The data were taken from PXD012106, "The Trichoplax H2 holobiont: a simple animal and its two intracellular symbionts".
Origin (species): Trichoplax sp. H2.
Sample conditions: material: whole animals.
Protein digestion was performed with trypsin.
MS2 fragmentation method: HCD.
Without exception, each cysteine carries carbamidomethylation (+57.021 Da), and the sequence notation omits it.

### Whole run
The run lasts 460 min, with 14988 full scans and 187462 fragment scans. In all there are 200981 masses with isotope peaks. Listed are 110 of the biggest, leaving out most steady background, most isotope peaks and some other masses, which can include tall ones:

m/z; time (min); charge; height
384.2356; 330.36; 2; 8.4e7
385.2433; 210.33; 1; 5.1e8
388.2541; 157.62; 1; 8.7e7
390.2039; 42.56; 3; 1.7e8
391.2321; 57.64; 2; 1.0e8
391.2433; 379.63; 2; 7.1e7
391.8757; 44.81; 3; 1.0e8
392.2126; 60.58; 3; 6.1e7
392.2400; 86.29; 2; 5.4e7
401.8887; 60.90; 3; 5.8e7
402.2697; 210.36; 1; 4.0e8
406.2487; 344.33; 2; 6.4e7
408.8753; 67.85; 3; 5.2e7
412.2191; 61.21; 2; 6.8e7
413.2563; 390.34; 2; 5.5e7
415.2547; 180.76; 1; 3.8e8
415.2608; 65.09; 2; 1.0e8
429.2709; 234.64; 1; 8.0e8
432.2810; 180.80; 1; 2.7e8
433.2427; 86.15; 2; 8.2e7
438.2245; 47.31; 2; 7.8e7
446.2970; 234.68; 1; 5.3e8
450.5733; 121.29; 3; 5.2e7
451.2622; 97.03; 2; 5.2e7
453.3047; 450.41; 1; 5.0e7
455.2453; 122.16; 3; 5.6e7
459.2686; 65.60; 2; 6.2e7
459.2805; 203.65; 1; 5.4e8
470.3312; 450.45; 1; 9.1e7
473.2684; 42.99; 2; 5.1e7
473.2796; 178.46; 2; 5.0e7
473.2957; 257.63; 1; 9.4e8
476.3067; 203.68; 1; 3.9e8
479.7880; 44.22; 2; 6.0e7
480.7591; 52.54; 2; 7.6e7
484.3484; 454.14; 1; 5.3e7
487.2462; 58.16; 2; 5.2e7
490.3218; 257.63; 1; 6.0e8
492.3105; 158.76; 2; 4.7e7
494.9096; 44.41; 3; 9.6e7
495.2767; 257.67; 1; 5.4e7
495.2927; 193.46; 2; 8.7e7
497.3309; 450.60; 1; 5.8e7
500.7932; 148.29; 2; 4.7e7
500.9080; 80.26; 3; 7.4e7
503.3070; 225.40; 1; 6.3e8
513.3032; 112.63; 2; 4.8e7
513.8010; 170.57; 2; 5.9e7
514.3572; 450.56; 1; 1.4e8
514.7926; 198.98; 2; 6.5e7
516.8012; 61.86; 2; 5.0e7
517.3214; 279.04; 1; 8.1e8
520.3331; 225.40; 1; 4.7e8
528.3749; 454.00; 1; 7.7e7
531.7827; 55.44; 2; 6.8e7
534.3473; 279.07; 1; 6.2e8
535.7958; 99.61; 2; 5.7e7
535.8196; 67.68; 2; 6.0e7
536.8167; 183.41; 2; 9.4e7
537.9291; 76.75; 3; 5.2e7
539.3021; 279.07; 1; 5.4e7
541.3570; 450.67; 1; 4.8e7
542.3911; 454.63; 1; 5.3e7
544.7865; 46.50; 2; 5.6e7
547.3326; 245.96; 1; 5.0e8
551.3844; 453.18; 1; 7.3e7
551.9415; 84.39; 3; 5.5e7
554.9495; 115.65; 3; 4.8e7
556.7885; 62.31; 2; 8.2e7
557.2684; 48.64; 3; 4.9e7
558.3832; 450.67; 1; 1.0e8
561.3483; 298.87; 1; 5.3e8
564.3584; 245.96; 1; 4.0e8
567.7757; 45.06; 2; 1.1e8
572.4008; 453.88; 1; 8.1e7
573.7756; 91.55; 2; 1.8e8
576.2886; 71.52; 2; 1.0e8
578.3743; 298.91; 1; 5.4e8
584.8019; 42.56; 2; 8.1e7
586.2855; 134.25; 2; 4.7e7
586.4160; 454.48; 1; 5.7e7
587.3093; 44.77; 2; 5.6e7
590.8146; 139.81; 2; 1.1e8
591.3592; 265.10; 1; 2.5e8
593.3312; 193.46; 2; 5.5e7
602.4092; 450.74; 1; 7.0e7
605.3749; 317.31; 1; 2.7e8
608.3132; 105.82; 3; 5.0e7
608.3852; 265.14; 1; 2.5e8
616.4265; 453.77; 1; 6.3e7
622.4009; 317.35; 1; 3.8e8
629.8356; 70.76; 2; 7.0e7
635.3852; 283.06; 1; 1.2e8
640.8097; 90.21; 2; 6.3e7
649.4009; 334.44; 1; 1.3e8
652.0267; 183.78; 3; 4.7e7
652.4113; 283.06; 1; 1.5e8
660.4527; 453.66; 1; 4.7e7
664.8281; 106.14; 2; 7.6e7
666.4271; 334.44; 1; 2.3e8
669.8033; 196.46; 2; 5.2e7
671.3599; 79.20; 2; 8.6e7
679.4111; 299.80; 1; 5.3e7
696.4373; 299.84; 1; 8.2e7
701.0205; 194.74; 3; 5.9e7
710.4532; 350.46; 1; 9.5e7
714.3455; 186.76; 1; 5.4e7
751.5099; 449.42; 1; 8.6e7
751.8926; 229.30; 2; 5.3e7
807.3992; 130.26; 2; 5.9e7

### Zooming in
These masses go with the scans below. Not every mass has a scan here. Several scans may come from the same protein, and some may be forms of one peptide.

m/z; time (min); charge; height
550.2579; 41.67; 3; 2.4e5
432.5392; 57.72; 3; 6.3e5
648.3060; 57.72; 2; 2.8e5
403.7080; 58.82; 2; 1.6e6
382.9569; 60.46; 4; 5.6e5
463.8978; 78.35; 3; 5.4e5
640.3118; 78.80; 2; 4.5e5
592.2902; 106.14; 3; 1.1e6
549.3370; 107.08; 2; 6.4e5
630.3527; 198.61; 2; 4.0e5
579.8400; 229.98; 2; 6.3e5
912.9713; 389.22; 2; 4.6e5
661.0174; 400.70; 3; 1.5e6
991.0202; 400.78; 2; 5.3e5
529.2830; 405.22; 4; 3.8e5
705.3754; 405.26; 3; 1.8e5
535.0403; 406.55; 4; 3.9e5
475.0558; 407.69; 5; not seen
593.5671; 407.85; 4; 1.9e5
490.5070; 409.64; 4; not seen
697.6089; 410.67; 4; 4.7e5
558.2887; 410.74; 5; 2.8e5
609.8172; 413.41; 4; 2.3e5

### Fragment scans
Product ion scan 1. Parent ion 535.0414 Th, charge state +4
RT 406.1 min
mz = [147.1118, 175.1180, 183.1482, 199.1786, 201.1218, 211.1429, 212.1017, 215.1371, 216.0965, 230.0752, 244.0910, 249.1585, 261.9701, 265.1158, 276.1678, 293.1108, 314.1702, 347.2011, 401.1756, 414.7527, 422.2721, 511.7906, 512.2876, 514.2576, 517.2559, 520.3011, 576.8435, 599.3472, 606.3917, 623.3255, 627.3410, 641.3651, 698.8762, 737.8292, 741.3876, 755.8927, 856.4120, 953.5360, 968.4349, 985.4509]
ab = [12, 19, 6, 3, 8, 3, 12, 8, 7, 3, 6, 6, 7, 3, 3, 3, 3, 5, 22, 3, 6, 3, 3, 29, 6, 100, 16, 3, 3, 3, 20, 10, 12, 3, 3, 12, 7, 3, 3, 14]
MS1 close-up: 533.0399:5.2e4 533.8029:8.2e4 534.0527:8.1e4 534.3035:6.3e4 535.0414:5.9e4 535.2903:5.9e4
Peptide: REDLLNDEIPNIAEALRR
Reliability: 0.99
Protein: Cytochrome b-c1 complex subunit 7 (TRIADDRAFT_63961, B3RYH5, Trichoplax adhaerens)
Ions assigned:
mz,ion
175.1180,y1
414.7527,y7++
520.3011,y9++
347.2011,y9+++
576.8435,y10++
641.3651,y11++
698.8762,y12++
755.8927,y13++
401.1756,b3
514.2576,b4
627.3410,b5
314.1702,b5++
741.3876,b6
856.4120,b7
985.4509,b8
511.7906,y9-NH3++
968.4349,b8-NH3
599.3472,a5
183.1482,int(IP-CO)
211.1429,int(IP)
212.1017,int(PN)
230.0752,int(ND)
512.2876,y9-NH3++ M+1

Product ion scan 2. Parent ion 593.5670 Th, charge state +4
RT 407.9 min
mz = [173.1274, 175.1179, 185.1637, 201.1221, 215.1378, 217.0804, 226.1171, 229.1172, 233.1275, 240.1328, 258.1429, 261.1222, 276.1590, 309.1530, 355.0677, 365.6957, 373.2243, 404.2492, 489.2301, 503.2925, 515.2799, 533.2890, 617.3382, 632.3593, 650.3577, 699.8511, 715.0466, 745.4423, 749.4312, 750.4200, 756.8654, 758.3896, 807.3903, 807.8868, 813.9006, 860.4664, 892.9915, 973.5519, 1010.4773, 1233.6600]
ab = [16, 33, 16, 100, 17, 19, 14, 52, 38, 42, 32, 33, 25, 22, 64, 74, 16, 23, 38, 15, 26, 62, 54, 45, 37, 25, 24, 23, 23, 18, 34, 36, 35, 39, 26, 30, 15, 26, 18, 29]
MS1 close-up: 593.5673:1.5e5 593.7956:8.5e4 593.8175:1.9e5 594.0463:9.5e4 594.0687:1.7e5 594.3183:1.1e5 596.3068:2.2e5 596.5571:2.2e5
Peptide: VEDDKFYLKPYLDLVEKEK
Reliability: 0.99
Protein: Cytochrome b-c1 complex subunit 7 (TRIADDRAFT_63961, B3RYH5, Trichoplax adhaerens)
Ions assigned:
mz,ion
404.2492,y3
533.2890,y4
632.3593,y5
745.4423,y6
373.2243,y6++
860.4664,y7
973.5519,y8
1233.6600,y10
617.3382,y10++
892.9915,y14++
715.0466,y17+++
229.1172,b2
1010.4773,b8
699.8511,b11++
813.9006,b13++
258.1429,y2-H2O
515.2799,y4-H2O
201.1221,a2
233.1275,int(PY-CO)
261.1222,int(PY)
489.2301,int(PYLD)

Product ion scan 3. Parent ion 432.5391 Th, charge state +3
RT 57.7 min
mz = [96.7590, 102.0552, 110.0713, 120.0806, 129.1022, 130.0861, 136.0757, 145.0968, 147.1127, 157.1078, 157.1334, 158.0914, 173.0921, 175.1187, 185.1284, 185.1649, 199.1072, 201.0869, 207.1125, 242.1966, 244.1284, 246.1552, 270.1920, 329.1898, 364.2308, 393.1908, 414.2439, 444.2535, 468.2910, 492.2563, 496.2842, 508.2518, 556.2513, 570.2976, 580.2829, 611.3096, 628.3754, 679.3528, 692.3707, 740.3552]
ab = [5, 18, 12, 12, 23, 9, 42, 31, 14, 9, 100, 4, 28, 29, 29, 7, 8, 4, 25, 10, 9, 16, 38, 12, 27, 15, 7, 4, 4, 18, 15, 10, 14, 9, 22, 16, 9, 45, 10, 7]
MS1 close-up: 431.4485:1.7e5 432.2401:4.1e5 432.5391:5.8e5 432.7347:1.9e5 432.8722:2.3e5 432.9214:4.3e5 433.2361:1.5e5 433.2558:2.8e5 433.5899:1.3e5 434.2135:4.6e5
Peptide: RLPEDEYM[Oxidation]AR
Reliability: 0.99
Protein: Cytochrome b-c1 complex subunit 7 (TRIADDRAFT_63961, B3RYH5, Trichoplax adhaerens)
Ions assigned:
mz,ion
175.1187,y1
246.1552,y2
393.1908,y3
556.2513,y4
270.1920,b2
496.2842,b4
611.3096,b5
740.3552,b6
157.1078,y1-H2O
158.0914,y1-NH3
329.1898,y3-CH4SO
492.2563,y4-CH4SO
242.1966,a2
468.2910,a4
102.0552,imm E
136.0757,imm Y

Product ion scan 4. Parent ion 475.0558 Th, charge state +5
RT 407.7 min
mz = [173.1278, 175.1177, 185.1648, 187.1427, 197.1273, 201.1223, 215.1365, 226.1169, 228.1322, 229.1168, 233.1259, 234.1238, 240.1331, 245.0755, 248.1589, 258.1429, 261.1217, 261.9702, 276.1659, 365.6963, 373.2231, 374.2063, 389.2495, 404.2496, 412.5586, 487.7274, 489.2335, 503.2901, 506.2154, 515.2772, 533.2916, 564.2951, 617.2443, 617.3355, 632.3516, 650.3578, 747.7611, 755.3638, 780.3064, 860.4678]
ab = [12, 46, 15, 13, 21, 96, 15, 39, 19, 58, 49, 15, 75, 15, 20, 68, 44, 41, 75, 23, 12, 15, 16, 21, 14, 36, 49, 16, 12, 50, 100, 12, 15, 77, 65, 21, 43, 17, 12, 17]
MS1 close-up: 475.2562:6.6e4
The same neutral mass as scan 2, at another charge and at about the same time. Shared peaks include scan 2's b2, y3, y4, y5, y6++, y7 and y10++.
Peptide: VEDDKFYLKPYLDLVEKEK
Reliability: 0.90
Protein: Cytochrome b-c1 complex subunit 7 (TRIADDRAFT_63961, B3RYH5, Trichoplax adhaerens)
Ions assigned:
mz,ion
404.2496,y3
533.2916,y4
632.3516,y5
373.2231,y6++
860.4678,y7
617.3355,y10++
229.1168,b2
258.1429,y2-H2O
515.2772,y4-H2O
201.1223,a2
233.1259,int(PY-CO)
245.0755,int(ED)
261.1217,int(PY)
374.2063,int(PYL)
489.2335,int(PYLD)

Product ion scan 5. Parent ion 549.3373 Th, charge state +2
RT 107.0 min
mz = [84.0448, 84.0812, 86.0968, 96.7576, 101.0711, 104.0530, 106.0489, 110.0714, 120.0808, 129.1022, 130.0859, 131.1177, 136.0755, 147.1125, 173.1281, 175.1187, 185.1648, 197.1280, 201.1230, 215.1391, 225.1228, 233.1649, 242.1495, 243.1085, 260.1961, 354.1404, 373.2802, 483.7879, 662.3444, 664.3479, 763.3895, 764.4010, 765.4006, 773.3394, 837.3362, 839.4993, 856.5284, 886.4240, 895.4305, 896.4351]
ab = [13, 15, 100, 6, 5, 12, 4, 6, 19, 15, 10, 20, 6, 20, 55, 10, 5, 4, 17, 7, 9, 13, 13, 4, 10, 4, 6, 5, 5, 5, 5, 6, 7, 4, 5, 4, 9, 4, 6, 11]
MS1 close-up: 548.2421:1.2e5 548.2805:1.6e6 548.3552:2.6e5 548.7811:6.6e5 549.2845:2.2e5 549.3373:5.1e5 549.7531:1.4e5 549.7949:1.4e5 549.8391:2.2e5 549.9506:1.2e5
Peptide: LQQNQIILK
Reliability: 0.99
Protein: Cilia- and flagella-associated protein 43 (TRIADDRAFT_60769, B3S8W7, Trichoplax adhaerens)
Ions assigned:
mz,ion
147.1125,y1
260.1961,y2
373.2802,y3
856.5284,y7
242.1495,b2
129.1022,y1-H2O
130.0859,y1-NH3
839.4993,y7-NH3
225.1228,b2-NH3
84.0448,imm Q-NH3
84.0812,imm K-NH3
86.0968,imm L/I
101.0711,imm Q

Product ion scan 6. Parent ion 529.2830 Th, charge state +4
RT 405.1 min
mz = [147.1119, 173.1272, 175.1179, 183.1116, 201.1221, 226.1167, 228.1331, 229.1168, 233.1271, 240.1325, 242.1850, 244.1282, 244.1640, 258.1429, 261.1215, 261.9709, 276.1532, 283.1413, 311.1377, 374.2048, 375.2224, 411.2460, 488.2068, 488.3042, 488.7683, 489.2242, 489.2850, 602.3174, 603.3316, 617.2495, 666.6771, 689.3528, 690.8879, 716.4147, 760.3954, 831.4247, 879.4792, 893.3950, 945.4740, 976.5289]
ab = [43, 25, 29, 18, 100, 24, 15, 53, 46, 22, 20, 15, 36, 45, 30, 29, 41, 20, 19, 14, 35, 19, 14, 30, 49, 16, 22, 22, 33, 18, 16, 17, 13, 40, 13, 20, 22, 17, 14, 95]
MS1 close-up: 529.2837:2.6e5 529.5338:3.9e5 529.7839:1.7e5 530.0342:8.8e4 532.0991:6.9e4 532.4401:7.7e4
Against scan 2, the neutral mass is about 257.14 Da lighter. The peaks in common include that scan's b2. Shifted by that mass: scan 2's y3 to 147.1119 (y1 here), y4 to 276.1532 (y2 here), y5 to 375.2224 (y3 here), y6 to 488.3042 (y4 here), y7 to 603.3316 (y5 here).
Peptide: VEDDKFYLKPYLDLVEK
Reliability: 0.99
Protein: Cytochrome b-c1 complex subunit 7 (TRIADDRAFT_63961, B3RYH5, Trichoplax adhaerens)
Ions assigned:
mz,ion
147.1119,y1
276.1532,y2
375.2224,y3
488.3042,y4
603.3316,y5
716.4147,y6
879.4792,y7
976.5289,y8
488.7683,y8++
690.8879,y11++
229.1168,b2
258.1429,y2-H2O
201.1221,a2
233.1271,int(PY-CO)
242.1850,int(LK)
244.1282,int(DK)
261.1215,int(PY)
283.1413,int(FY-CO)
311.1377,int(FY)
374.2048,int(PYL)
602.3174,int(PYLDL)

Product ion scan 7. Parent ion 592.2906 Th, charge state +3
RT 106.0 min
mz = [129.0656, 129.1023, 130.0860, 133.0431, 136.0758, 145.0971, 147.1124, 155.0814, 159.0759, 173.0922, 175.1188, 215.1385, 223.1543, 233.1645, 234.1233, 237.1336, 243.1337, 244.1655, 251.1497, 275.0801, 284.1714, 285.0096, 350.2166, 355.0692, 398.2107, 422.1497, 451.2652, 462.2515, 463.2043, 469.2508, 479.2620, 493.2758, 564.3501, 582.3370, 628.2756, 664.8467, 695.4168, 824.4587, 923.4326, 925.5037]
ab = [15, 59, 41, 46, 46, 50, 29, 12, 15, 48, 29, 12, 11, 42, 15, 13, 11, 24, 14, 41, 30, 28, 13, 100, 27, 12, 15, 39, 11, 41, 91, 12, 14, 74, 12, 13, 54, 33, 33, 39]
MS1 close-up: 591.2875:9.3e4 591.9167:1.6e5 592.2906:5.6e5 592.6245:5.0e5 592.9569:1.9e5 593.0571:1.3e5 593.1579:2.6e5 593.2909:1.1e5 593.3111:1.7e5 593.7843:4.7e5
Peptide: ATCNFQQTEILANHK
Reliability: 0.99
Protein: Fibrinogen C-terminal domain-containing protein (TRIADDRAFT_59915, B3S6S9, Trichoplax adhaerens)
Ions assigned:
mz,ion
147.1124,y1
284.1714,y2
398.2107,y3
469.2508,y4
582.3370,y5
695.4168,y6
824.4587,y7
925.5037,y8
664.8467,y11++
173.0922,b2
129.1023,y1-H2O
130.0860,y1-NH3
155.0814,b2-H2O
145.0971,a2
422.1497,int(CNF)
133.0431,imm C(cam)

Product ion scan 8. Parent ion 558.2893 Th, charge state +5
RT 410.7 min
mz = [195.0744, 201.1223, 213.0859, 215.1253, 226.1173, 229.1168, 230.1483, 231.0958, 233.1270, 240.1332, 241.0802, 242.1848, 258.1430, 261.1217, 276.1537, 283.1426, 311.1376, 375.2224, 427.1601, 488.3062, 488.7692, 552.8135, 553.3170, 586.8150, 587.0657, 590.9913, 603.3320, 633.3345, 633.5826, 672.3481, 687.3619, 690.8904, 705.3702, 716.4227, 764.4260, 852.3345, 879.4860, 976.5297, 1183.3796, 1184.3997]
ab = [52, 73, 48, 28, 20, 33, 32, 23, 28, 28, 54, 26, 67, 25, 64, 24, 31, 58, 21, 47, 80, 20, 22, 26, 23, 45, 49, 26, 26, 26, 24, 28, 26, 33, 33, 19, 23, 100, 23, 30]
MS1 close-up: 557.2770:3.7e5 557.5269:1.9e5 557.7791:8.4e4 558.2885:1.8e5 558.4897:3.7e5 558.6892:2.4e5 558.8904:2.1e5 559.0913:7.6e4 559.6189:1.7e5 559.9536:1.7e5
Compared with scan 6, this peptide measures about 673.31 Da heavier. The peaks in common include scan 6's y3, y4, y5, y6, y7, y8, y8++ and y11++.
Peptide: EEWTKVEDDKFYLKPYLDLVEK
Reliability: 0.99
Protein: Cytochrome b-c1 complex subunit 7 (TRIADDRAFT_63961, B3RYH5, Trichoplax adhaerens)
Ions assigned:
mz,ion
276.1537,y2
375.2224,y3
488.3062,y4
603.3320,y5
716.4227,y6
879.4860,y7
976.5297,y8
488.7692,y8++
552.8135,y9++
690.8904,y11++
764.4260,y12++
590.9913,y14+++
672.3481,y16+++
705.3702,y17+++
258.1430,y2-H2O
241.0802,b2-H2O
427.1601,b3-H2O
231.0958,a2
201.1223,int(VE-CO)
229.1168,int(VE)
230.1483,int(TK)
233.1270,int(PY-CO)
242.1848,int(LK)
261.1217,int(PY)
283.1426,int(FY-CO)
311.1376,int(FY)
553.3170,y9++ M+1

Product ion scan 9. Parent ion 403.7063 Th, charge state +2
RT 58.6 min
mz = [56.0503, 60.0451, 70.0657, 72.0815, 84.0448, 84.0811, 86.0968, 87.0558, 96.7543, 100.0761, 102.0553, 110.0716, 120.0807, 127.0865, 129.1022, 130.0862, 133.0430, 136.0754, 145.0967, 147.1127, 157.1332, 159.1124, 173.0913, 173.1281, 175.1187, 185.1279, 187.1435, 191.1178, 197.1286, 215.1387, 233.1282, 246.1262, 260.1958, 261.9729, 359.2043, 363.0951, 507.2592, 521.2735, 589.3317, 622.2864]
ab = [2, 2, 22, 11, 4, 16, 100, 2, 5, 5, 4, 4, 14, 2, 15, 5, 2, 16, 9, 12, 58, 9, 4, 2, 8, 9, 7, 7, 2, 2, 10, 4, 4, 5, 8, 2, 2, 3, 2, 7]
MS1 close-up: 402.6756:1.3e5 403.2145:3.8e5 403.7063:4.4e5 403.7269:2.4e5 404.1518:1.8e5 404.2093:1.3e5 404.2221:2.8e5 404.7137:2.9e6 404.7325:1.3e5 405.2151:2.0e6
Peptide: ALDCSLK
Reliability: 0.95
Protein: Cytochrome b-c1 complex subunit 7 (TRIADDRAFT_63961, B3RYH5, Trichoplax adhaerens)
Ions assigned:
mz,ion
147.1127,y1
260.1958,y2
507.2592,y4
622.2864,y5
185.1279,b2
129.1022,y1-H2O
130.0862,y1-NH3
157.1332,a2
363.0951,int(DCS)
60.0451,imm S
84.0811,imm K-NH3
86.0968,imm L/I
133.0430,imm C(cam)

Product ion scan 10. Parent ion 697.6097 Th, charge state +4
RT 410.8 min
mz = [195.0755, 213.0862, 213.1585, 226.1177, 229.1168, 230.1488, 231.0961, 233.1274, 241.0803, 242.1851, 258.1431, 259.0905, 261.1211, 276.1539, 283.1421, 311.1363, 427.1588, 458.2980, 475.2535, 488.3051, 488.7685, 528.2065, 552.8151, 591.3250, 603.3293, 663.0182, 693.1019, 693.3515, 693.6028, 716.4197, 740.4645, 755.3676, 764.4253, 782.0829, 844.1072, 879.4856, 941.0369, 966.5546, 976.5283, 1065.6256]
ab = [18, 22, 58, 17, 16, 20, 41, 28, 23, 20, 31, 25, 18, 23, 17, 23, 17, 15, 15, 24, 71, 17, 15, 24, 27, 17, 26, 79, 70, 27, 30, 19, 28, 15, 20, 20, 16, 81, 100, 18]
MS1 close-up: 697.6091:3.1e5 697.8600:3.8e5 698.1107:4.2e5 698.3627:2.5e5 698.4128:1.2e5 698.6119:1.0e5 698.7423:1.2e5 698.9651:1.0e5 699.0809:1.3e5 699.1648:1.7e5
The same neutral mass as scan 8, in a different charge state and at about the same time. Shared peaks include scan 8's y4, y5, y6, y7, y8, y8++, y9++ and y12++.
Peptide: EEWTKVEDDKFYLKPYLDLVEK
Reliability: 0.90
Protein: Cytochrome b-c1 complex subunit 7 (TRIADDRAFT_63961, B3RYH5, Trichoplax adhaerens)
Ions assigned:
mz,ion
276.1539,y2
488.3051,y4
603.3293,y5
716.4197,y6
879.4856,y7
976.5283,y8
488.7685,y8++
552.8151,y9++
764.4253,y12++
259.0905,b2
258.1431,y2-H2O
241.0803,b2-H2O
427.1588,b3-H2O
528.2065,b4-H2O
755.3676,b6-H2O
231.0961,a2
693.1019,precursor-H2O++++
693.3515,precursor-NH3++++
213.1585,int(LV)
229.1168,int(VE)
230.1488,int(TK)
233.1274,int(PY-CO)
242.1851,int(LK)
261.1211,int(PY)
283.1421,int(FY-CO)
311.1363,int(FY)
693.6028,precursor-NH3++++ M+1

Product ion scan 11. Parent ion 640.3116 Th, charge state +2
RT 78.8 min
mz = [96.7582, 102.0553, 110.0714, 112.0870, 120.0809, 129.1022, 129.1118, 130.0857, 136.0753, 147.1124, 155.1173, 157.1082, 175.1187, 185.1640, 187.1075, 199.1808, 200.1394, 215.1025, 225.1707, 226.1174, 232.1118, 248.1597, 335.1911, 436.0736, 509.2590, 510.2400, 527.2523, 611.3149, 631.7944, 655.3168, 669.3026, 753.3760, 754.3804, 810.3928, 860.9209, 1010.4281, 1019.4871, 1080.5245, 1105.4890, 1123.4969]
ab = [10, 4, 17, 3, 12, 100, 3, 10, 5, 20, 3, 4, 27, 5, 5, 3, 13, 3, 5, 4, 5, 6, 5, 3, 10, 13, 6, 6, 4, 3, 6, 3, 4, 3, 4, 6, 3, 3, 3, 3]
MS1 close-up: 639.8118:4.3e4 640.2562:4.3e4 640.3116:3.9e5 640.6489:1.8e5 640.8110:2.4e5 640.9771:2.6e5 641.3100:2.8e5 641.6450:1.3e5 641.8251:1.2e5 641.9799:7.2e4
Peptide: RLPEDEYMAR
Reliability: 0.90
Protein: Cytochrome b-c1 complex subunit 7 (TRIADDRAFT_63961, B3RYH5, Trichoplax adhaerens)
Ions assigned:
mz,ion
175.1187,y1
669.3026,y5
1010.4281,y8
1123.4969,y9
611.3149,b5
1105.4890,b9
157.1082,y1-H2O
129.1118,a1
631.7944,precursor-NH3++
102.0553,imm E
112.0870,imm R-NH3
136.0753,imm Y

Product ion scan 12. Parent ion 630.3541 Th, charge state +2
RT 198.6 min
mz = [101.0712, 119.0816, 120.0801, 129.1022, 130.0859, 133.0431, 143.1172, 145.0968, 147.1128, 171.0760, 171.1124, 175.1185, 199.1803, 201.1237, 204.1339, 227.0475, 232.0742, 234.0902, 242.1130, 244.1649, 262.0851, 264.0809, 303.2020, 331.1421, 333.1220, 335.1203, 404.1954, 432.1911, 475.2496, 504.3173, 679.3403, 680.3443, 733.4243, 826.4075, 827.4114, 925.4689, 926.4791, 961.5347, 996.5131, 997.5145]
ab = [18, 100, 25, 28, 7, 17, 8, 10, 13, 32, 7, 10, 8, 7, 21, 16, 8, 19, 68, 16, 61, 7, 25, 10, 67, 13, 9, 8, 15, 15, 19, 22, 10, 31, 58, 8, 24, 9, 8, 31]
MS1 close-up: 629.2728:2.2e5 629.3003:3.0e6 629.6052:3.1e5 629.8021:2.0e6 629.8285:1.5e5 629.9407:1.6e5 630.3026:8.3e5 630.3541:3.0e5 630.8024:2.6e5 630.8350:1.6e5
Peptide: LGQDITQPFLK
Reliability: 0.90
Protein: TauD/TfdA-like domain-containing protein (TRIADDRAFT_54280, B3RRL0, Trichoplax adhaerens)
Ions assigned:
mz,ion
147.1128,y1
504.3173,y4
733.4243,y6
961.5347,y8
171.1124,b2
129.1022,y1-H2O
130.0859,y1-NH3
143.1172,a2
101.0712,imm Q
120.0801,imm F
Probable co-eluting peptide: TCAVFGFGDVGK, charge 2, m/z 629.30; its peaks: y2 204.1339, b2 262.0851, y3 303.2020, b3 333.1220, b4 432.1911, y5 475.2496, y7 679.3403, y8 826.4075, y10 996.5131

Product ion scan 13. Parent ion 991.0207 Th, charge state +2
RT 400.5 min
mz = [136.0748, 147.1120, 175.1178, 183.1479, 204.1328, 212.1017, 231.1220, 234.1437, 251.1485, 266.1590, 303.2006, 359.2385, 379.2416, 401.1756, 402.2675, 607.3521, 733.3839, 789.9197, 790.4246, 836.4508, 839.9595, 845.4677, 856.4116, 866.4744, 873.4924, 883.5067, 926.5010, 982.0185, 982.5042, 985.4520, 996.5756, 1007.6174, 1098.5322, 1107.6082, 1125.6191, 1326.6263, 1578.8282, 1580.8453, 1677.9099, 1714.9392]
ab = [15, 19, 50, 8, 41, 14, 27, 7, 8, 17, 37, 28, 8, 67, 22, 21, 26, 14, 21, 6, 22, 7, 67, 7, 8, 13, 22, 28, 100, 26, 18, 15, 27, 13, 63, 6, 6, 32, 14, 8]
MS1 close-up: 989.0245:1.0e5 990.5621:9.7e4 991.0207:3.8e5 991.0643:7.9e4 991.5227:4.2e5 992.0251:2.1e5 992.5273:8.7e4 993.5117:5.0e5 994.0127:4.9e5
Relative to scan 1, this peptide measures about 156.11 Da lighter. Recurring here: scan 1's b3, b7, b8 and y1.
Peptide: REDLLNDEIPNIAEALR
Reliability: 0.90
Protein: Cytochrome b-c1 complex subunit 7 (TRIADDRAFT_63961, B3RYH5, Trichoplax adhaerens)
Ions assigned:
mz,ion
175.1178,y1
359.2385,y3
996.5756,y9
1125.6191,y10
1580.8453,y14
401.1756,b3
856.4116,b7
985.4520,b8
1098.5322,b9
866.4744,y8-NH3
1107.6082,y10-H2O
982.0185,precursor-H2O++
982.5042,precursor-NH3++
212.1017,int(PN)

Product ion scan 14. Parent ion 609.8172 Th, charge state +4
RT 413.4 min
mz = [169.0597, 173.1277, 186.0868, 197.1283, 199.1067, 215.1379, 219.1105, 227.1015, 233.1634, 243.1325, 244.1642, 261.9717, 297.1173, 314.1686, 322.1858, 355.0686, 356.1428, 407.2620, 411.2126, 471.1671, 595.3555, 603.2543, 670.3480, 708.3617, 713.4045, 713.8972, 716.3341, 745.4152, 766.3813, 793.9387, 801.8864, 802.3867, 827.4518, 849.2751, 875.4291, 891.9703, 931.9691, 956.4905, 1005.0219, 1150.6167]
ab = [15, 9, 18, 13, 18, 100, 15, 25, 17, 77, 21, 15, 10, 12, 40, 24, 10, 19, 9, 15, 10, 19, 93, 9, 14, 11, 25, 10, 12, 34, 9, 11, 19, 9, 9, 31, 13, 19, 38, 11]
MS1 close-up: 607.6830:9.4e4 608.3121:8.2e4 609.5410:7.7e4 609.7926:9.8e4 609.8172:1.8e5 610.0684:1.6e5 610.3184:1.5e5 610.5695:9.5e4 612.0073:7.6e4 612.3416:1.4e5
Peptide: LEANPEEDLFKEFVRPDFLK
Reliability: 0.90
Protein: Cilia- and flagella-associated protein 43 (TRIADDRAFT_60769, B3S8W7, Trichoplax adhaerens)
Ions assigned:
mz,ion
407.2620,y3
1150.6167,y9
713.4045,y11++
827.4518,y13++
891.9703,y14++
956.4905,y15++
1005.0219,y16++
670.3480,y16+++
708.3617,y17+++
243.1325,b2
314.1686,b3
215.1379,a2
186.0868,int(AN)
199.1067,int(PE-CO)
227.1015,int(PE)
356.1428,int(PEE)
471.1671,int(PEED)

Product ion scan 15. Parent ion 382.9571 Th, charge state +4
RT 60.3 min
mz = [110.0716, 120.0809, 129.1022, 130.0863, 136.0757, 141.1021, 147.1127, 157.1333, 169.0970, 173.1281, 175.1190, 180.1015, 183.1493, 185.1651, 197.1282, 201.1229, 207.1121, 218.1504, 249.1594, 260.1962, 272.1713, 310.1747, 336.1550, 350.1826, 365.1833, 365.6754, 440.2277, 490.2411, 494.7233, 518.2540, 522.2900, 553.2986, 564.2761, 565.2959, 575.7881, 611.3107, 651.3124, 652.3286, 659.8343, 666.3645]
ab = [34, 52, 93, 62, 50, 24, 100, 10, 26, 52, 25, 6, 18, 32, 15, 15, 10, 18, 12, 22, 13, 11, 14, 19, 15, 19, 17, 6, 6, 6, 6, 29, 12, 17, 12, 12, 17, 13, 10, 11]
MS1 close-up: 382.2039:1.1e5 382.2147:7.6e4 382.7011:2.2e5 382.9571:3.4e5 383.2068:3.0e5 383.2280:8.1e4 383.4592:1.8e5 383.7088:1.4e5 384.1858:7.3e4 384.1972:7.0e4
Peptide: IPPALGHGGHTCIAK
Reliability: 0.90
Protein: TauD/TfdA-like domain-containing protein (TRIADDRAFT_54280, B3RRL0, Trichoplax adhaerens)
Ions assigned:
mz,ion
147.1127,y1
218.1504,y2
365.1833,y6++
575.7881,y11++
611.3107,y12++
659.8343,y13++
440.2277,y13+++
129.1022,y1-H2O
130.0863,y1-NH3
201.1229,y2-NH3
651.3124,y13-NH3++
183.1493,a2
110.0716,imm H

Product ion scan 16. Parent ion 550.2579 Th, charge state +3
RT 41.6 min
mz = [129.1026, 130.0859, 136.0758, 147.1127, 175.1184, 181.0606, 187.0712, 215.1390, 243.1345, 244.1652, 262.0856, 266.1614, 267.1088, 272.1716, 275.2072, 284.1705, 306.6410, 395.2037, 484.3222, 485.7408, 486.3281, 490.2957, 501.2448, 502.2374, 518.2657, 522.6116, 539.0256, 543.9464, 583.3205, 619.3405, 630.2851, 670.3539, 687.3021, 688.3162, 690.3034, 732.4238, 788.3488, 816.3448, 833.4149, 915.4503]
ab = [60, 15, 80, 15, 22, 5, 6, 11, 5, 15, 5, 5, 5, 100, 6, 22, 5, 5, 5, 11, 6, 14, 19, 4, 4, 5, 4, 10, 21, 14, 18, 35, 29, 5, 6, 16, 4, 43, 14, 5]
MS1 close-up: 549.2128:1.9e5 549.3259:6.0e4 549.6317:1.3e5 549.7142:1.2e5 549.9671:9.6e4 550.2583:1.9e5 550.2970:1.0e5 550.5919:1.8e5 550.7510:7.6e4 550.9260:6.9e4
Peptide: unassigned

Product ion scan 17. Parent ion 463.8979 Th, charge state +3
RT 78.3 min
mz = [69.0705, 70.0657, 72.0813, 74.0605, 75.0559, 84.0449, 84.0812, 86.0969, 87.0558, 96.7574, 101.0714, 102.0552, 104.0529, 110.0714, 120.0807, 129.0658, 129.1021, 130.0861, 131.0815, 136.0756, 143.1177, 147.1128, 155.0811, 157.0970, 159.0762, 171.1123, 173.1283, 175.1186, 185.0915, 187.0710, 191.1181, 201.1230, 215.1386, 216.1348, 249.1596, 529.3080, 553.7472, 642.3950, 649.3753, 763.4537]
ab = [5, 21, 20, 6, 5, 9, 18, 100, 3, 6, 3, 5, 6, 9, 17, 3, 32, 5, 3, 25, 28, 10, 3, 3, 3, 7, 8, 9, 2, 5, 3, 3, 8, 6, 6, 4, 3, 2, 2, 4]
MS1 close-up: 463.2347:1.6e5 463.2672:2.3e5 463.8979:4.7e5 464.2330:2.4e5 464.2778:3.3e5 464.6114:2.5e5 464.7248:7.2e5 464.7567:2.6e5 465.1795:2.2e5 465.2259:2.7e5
Peptide: GIIGENDCIDRK
Reliability: 0.90
Protein: Cytidyltransferase-like domain-containing protein (TRIADDRAFT_55032, B3RQL6, Trichoplax adhaerens)
Ions assigned:
mz,ion
147.1128,y1
74.0605,y1++
553.7472,y9++
171.1123,b2
129.1021,y1-H2O
130.0861,y1-NH3
143.1177,a2
84.0449,imm E-H2O
84.0812,imm K-NH3
86.0969,imm L/I
87.0558,imm N
102.0552,imm E

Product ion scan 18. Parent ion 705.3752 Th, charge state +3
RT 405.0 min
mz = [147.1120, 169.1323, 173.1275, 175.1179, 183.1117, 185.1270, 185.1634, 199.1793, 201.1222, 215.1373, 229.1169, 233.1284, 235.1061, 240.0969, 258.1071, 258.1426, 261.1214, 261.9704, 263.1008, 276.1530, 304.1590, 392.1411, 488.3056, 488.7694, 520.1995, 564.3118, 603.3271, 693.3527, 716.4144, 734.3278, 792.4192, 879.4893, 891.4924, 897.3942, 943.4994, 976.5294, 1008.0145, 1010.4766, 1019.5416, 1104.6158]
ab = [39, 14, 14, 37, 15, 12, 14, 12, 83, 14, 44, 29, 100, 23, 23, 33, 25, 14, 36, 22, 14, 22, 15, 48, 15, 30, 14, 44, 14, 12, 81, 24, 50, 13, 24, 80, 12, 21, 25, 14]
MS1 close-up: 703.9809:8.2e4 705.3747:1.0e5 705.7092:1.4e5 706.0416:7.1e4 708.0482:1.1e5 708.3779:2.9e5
The same neutral mass as scan 6, in a different charge state and at about the same time. The peaks in common include scan 6's b2, y1, y2, y4, y5, y6, y8 and y8++.
Peptide: VEDDKFYLKPYLDLVEK
Reliability: 0.99
Protein: Cytochrome b-c1 complex subunit 7 (TRIADDRAFT_63961, B3RYH5, Trichoplax adhaerens)
Ions assigned:
mz,ion
147.1120,y1
276.1530,y2
488.3056,y4
603.3271,y5
716.4144,y6
976.5294,y8
488.7694,y8++
1104.6158,y9
943.4994,y15++
1008.0145,y16++
229.1169,b2
734.3278,b6
897.3942,b7
1010.4766,b8
258.1426,y2-H2O
201.1222,a2
233.1284,int(PY-CO)
261.1214,int(PY)

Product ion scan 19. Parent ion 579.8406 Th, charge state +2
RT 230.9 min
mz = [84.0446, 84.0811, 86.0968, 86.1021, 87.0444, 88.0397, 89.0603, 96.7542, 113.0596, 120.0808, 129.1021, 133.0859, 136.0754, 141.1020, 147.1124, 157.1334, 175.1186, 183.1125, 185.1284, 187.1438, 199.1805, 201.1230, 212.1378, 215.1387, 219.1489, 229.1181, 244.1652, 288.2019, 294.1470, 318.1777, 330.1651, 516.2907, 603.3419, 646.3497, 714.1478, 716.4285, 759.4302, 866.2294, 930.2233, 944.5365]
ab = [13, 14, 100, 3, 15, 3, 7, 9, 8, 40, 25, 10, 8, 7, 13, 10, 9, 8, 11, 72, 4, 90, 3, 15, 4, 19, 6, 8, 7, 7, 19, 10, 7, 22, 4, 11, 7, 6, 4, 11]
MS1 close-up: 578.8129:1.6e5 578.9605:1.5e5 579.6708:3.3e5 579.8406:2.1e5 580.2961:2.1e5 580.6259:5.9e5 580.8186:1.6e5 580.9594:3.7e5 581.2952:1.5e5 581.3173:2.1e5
Peptide: TLDIITALGNK
Reliability: 0.99
Protein: Fibrinogen C-terminal domain-containing protein (TRIADDRAFT_59915, B3S6S9, Trichoplax adhaerens)
Ions assigned:
mz,ion
147.1124,y1
318.1777,y3
603.3419,y6
716.4285,y7
944.5365,y9
215.1387,b2
330.1651,b3
129.1021,y1-H2O
187.1438,a2
84.0811,imm K-NH3
86.0968,imm L/I
88.0397,imm D

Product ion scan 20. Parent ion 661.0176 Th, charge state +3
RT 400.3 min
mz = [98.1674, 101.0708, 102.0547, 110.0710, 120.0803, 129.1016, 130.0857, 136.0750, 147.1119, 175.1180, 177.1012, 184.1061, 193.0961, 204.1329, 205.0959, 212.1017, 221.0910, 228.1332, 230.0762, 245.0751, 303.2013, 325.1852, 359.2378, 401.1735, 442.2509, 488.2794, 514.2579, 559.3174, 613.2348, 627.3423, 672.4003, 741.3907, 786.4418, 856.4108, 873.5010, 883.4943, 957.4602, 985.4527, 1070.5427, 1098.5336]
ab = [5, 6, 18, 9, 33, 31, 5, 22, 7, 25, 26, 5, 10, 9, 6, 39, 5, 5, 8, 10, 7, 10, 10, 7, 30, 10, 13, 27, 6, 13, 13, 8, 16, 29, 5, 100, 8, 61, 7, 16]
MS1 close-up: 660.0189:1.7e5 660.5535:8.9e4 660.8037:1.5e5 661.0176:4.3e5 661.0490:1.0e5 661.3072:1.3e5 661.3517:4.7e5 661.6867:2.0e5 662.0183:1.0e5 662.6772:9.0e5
Same neutral mass as scan 13, in a different charge state and at about the same time. Shared peaks include scan 13's b3, b7, b8, b9, y1 and y3.
Peptide: REDLLNDEIPNIAEALR
Reliability: 0.99
Protein: Cytochrome b-c1 complex subunit 7 (TRIADDRAFT_63961, B3RYH5, Trichoplax adhaerens)
Ions assigned:
mz,ion
175.1180,y1
359.2378,y3
488.2794,y4
559.3174,y5
672.4003,y6
786.4418,y7
883.4943,y8
442.2509,y8++
401.1735,b3
514.2579,b4
627.3423,b5
741.3907,b6
856.4108,b7
985.4527,b8
1098.5336,b9
957.4602,a8
1070.5427,a9
184.1061,int(PN-CO)
212.1017,int(PN)
228.1332,int(LN)
230.0762,int(ND)
245.0751,int(ED)
325.1852,int(IPN)
102.0547,imm E

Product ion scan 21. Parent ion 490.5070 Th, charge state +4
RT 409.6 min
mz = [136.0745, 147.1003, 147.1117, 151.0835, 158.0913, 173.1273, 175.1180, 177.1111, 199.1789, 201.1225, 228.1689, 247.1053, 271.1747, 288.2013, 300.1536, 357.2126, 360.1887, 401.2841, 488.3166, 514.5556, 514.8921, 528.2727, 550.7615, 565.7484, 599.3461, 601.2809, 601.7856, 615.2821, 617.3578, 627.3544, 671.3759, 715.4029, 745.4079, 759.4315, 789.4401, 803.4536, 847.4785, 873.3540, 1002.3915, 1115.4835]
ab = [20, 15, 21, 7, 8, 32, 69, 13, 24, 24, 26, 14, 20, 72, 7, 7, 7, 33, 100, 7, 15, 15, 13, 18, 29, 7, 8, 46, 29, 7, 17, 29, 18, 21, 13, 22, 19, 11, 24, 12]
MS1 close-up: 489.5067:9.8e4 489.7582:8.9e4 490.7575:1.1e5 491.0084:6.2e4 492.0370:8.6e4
Peptide: VKEDDDLREEIESILR
Reliability: 0.99
Protein: Cilia- and flagella-associated protein 43 (TRIADDRAFT_60769, B3S8W7, Trichoplax adhaerens)
Ions assigned:
mz,ion
175.1180,y1
288.2013,y2
401.2841,y3
488.3166,y4
617.3578,y5
228.1689,b2
357.2126,b3
550.7615,b9++
615.2821,b10++
158.0913,y1-NH3
271.1747,y2-NH3
599.3461,y5-H2O
173.1273,int(SI-CO)
201.1225,int(SI)
528.2727,int(LREE)

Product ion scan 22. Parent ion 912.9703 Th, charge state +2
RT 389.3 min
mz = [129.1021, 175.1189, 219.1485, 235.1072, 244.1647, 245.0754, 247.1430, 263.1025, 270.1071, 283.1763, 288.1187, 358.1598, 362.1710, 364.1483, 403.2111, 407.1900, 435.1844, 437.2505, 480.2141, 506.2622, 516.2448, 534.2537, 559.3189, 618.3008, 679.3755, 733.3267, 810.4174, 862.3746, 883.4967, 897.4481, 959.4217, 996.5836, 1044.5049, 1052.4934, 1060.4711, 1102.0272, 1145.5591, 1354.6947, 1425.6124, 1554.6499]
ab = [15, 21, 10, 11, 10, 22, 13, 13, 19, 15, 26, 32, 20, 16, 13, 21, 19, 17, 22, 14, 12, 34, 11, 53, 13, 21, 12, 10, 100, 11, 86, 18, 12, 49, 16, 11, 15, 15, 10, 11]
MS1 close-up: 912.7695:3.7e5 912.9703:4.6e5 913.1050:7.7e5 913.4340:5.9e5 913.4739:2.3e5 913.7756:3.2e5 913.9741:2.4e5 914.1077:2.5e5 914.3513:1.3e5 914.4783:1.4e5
Against scan 13, the neutral mass is about 156.10 Da lighter. Shared peaks include that scan's y1 and y9. Moved by the same mass: that scan's b3 to 245.0754 (b2 here).
Peptide: EDLLNDEIPNIAEALR
Reliability: 0.90
Protein: Cytochrome b-c1 complex subunit 7 (TRIADDRAFT_63961, B3RYH5, Trichoplax adhaerens)
Ions assigned:
mz,ion
175.1189,y1
559.3189,y5
883.4967,y8
996.5836,y9
1354.6947,y12
245.0754,b2
358.1598,b3
Probable co-eluting peptide: ATDFVVPGPGKLEMSFTPEDGSAPMR, charge 3, m/z 912.77; its peaks: b3 288.1187, y3 403.2111, b4 435.1844, b5 534.2537, y6 618.3008, y7 733.3267, y8 862.3746, y9 959.4217, y10 1060.4711, y13 1425.6124, y14 1554.6499

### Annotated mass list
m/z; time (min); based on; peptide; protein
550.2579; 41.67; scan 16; unknown; -
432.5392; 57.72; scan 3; RLPEDEYM[Oxidation]AR; Cytochrome b-c1 complex subunit 7 (B3RYH5)
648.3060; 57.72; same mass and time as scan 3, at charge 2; RLPEDEYM[Oxidation]AR; Cytochrome b-c1 complex subunit 7 (B3RYH5)
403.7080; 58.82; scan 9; ALDCSLK; Cytochrome b-c1 complex subunit 7 (B3RYH5)
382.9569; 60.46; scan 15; IPPALGHGGHTCIAK; TauD/TfdA-like domain-containing protein (B3RRL0)
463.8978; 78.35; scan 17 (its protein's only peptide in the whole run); GIIGENDCIDRK; Cytidyltransferase-like domain-containing protein (B3RQL6) (rests on one peptide)
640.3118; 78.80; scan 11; RLPEDEYMAR; Cytochrome b-c1 complex subunit 7 (B3RYH5)
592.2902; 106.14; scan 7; ATCNFQQTEILANHK; Fibrinogen C-terminal domain-containing protein (B3S6S9)
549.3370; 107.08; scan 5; LQQNQIILK; Cilia- and flagella-associated protein 43 (B3S8W7)
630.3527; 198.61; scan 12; LGQDITQPFLK; TauD/TfdA-like domain-containing protein (B3RRL0)
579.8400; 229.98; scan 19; TLDIITALGNK; Fibrinogen C-terminal domain-containing protein (B3S6S9)
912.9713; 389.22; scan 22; EDLLNDEIPNIAEALR; Cytochrome b-c1 complex subunit 7 (B3RYH5)
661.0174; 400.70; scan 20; REDLLNDEIPNIAEALR; Cytochrome b-c1 complex subunit 7 (B3RYH5)
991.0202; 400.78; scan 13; REDLLNDEIPNIAEALR; Cytochrome b-c1 complex subunit 7 (B3RYH5)
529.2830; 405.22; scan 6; VEDDKFYLKPYLDLVEK; Cytochrome b-c1 complex subunit 7 (B3RYH5)
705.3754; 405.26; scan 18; VEDDKFYLKPYLDLVEK; Cytochrome b-c1 complex subunit 7 (B3RYH5)
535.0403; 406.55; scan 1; REDLLNDEIPNIAEALRR; Cytochrome b-c1 complex subunit 7 (B3RYH5)
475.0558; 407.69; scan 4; VEDDKFYLKPYLDLVEKEK; Cytochrome b-c1 complex subunit 7 (B3RYH5)
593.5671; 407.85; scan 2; VEDDKFYLKPYLDLVEKEK; Cytochrome b-c1 complex subunit 7 (B3RYH5)
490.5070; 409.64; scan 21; VKEDDDLREEIESILR; Cilia- and flagella-associated protein 43 (B3S8W7)
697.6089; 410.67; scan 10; EEWTKVEDDKFYLKPYLDLVEK; Cytochrome b-c1 complex subunit 7 (B3RYH5)
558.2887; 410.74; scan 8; EEWTKVEDDKFYLKPYLDLVEK; Cytochrome b-c1 complex subunit 7 (B3RYH5)
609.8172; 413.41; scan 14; LEANPEEDLFKEFVRPDFLK; Cilia- and flagella-associated protein 43 (B3S8W7)

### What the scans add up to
- Scans 1, 2, 3, 4, 6, 8, 9, 10, 11, 13, 18, 20 and 22: 8 peptides of Cytochrome b-c1 complex subunit 7 (TRIADDRAFT_63961, B3RYH5, Trichoplax adhaerens). These scans cover residues 42-68, 75-81 and 88-111 of its 120 residues.
- Scans 5, 14 and 21: 3 peptides of Cilia- and flagella-associated protein 43 (TRIADDRAFT_60769, B3S8W7, Trichoplax adhaerens). These scans cover residues 716-724, 1114-1133 and 1398-1413 of its 1659 residues.
- Scans 7 and 19: 2 peptides of Fibrinogen C-terminal domain-containing protein (TRIADDRAFT_59915, B3S6S9, Trichoplax adhaerens). These scans cover residues 1190-1204 and 1213-1223 of its 1310 residues.
- Scans 12 and 15: 2 peptides of TauD/TfdA-like domain-containing protein (TRIADDRAFT_54280, B3RRL0, Trichoplax adhaerens). These scans cover residues 197-211 and 219-229 of its 406 residues.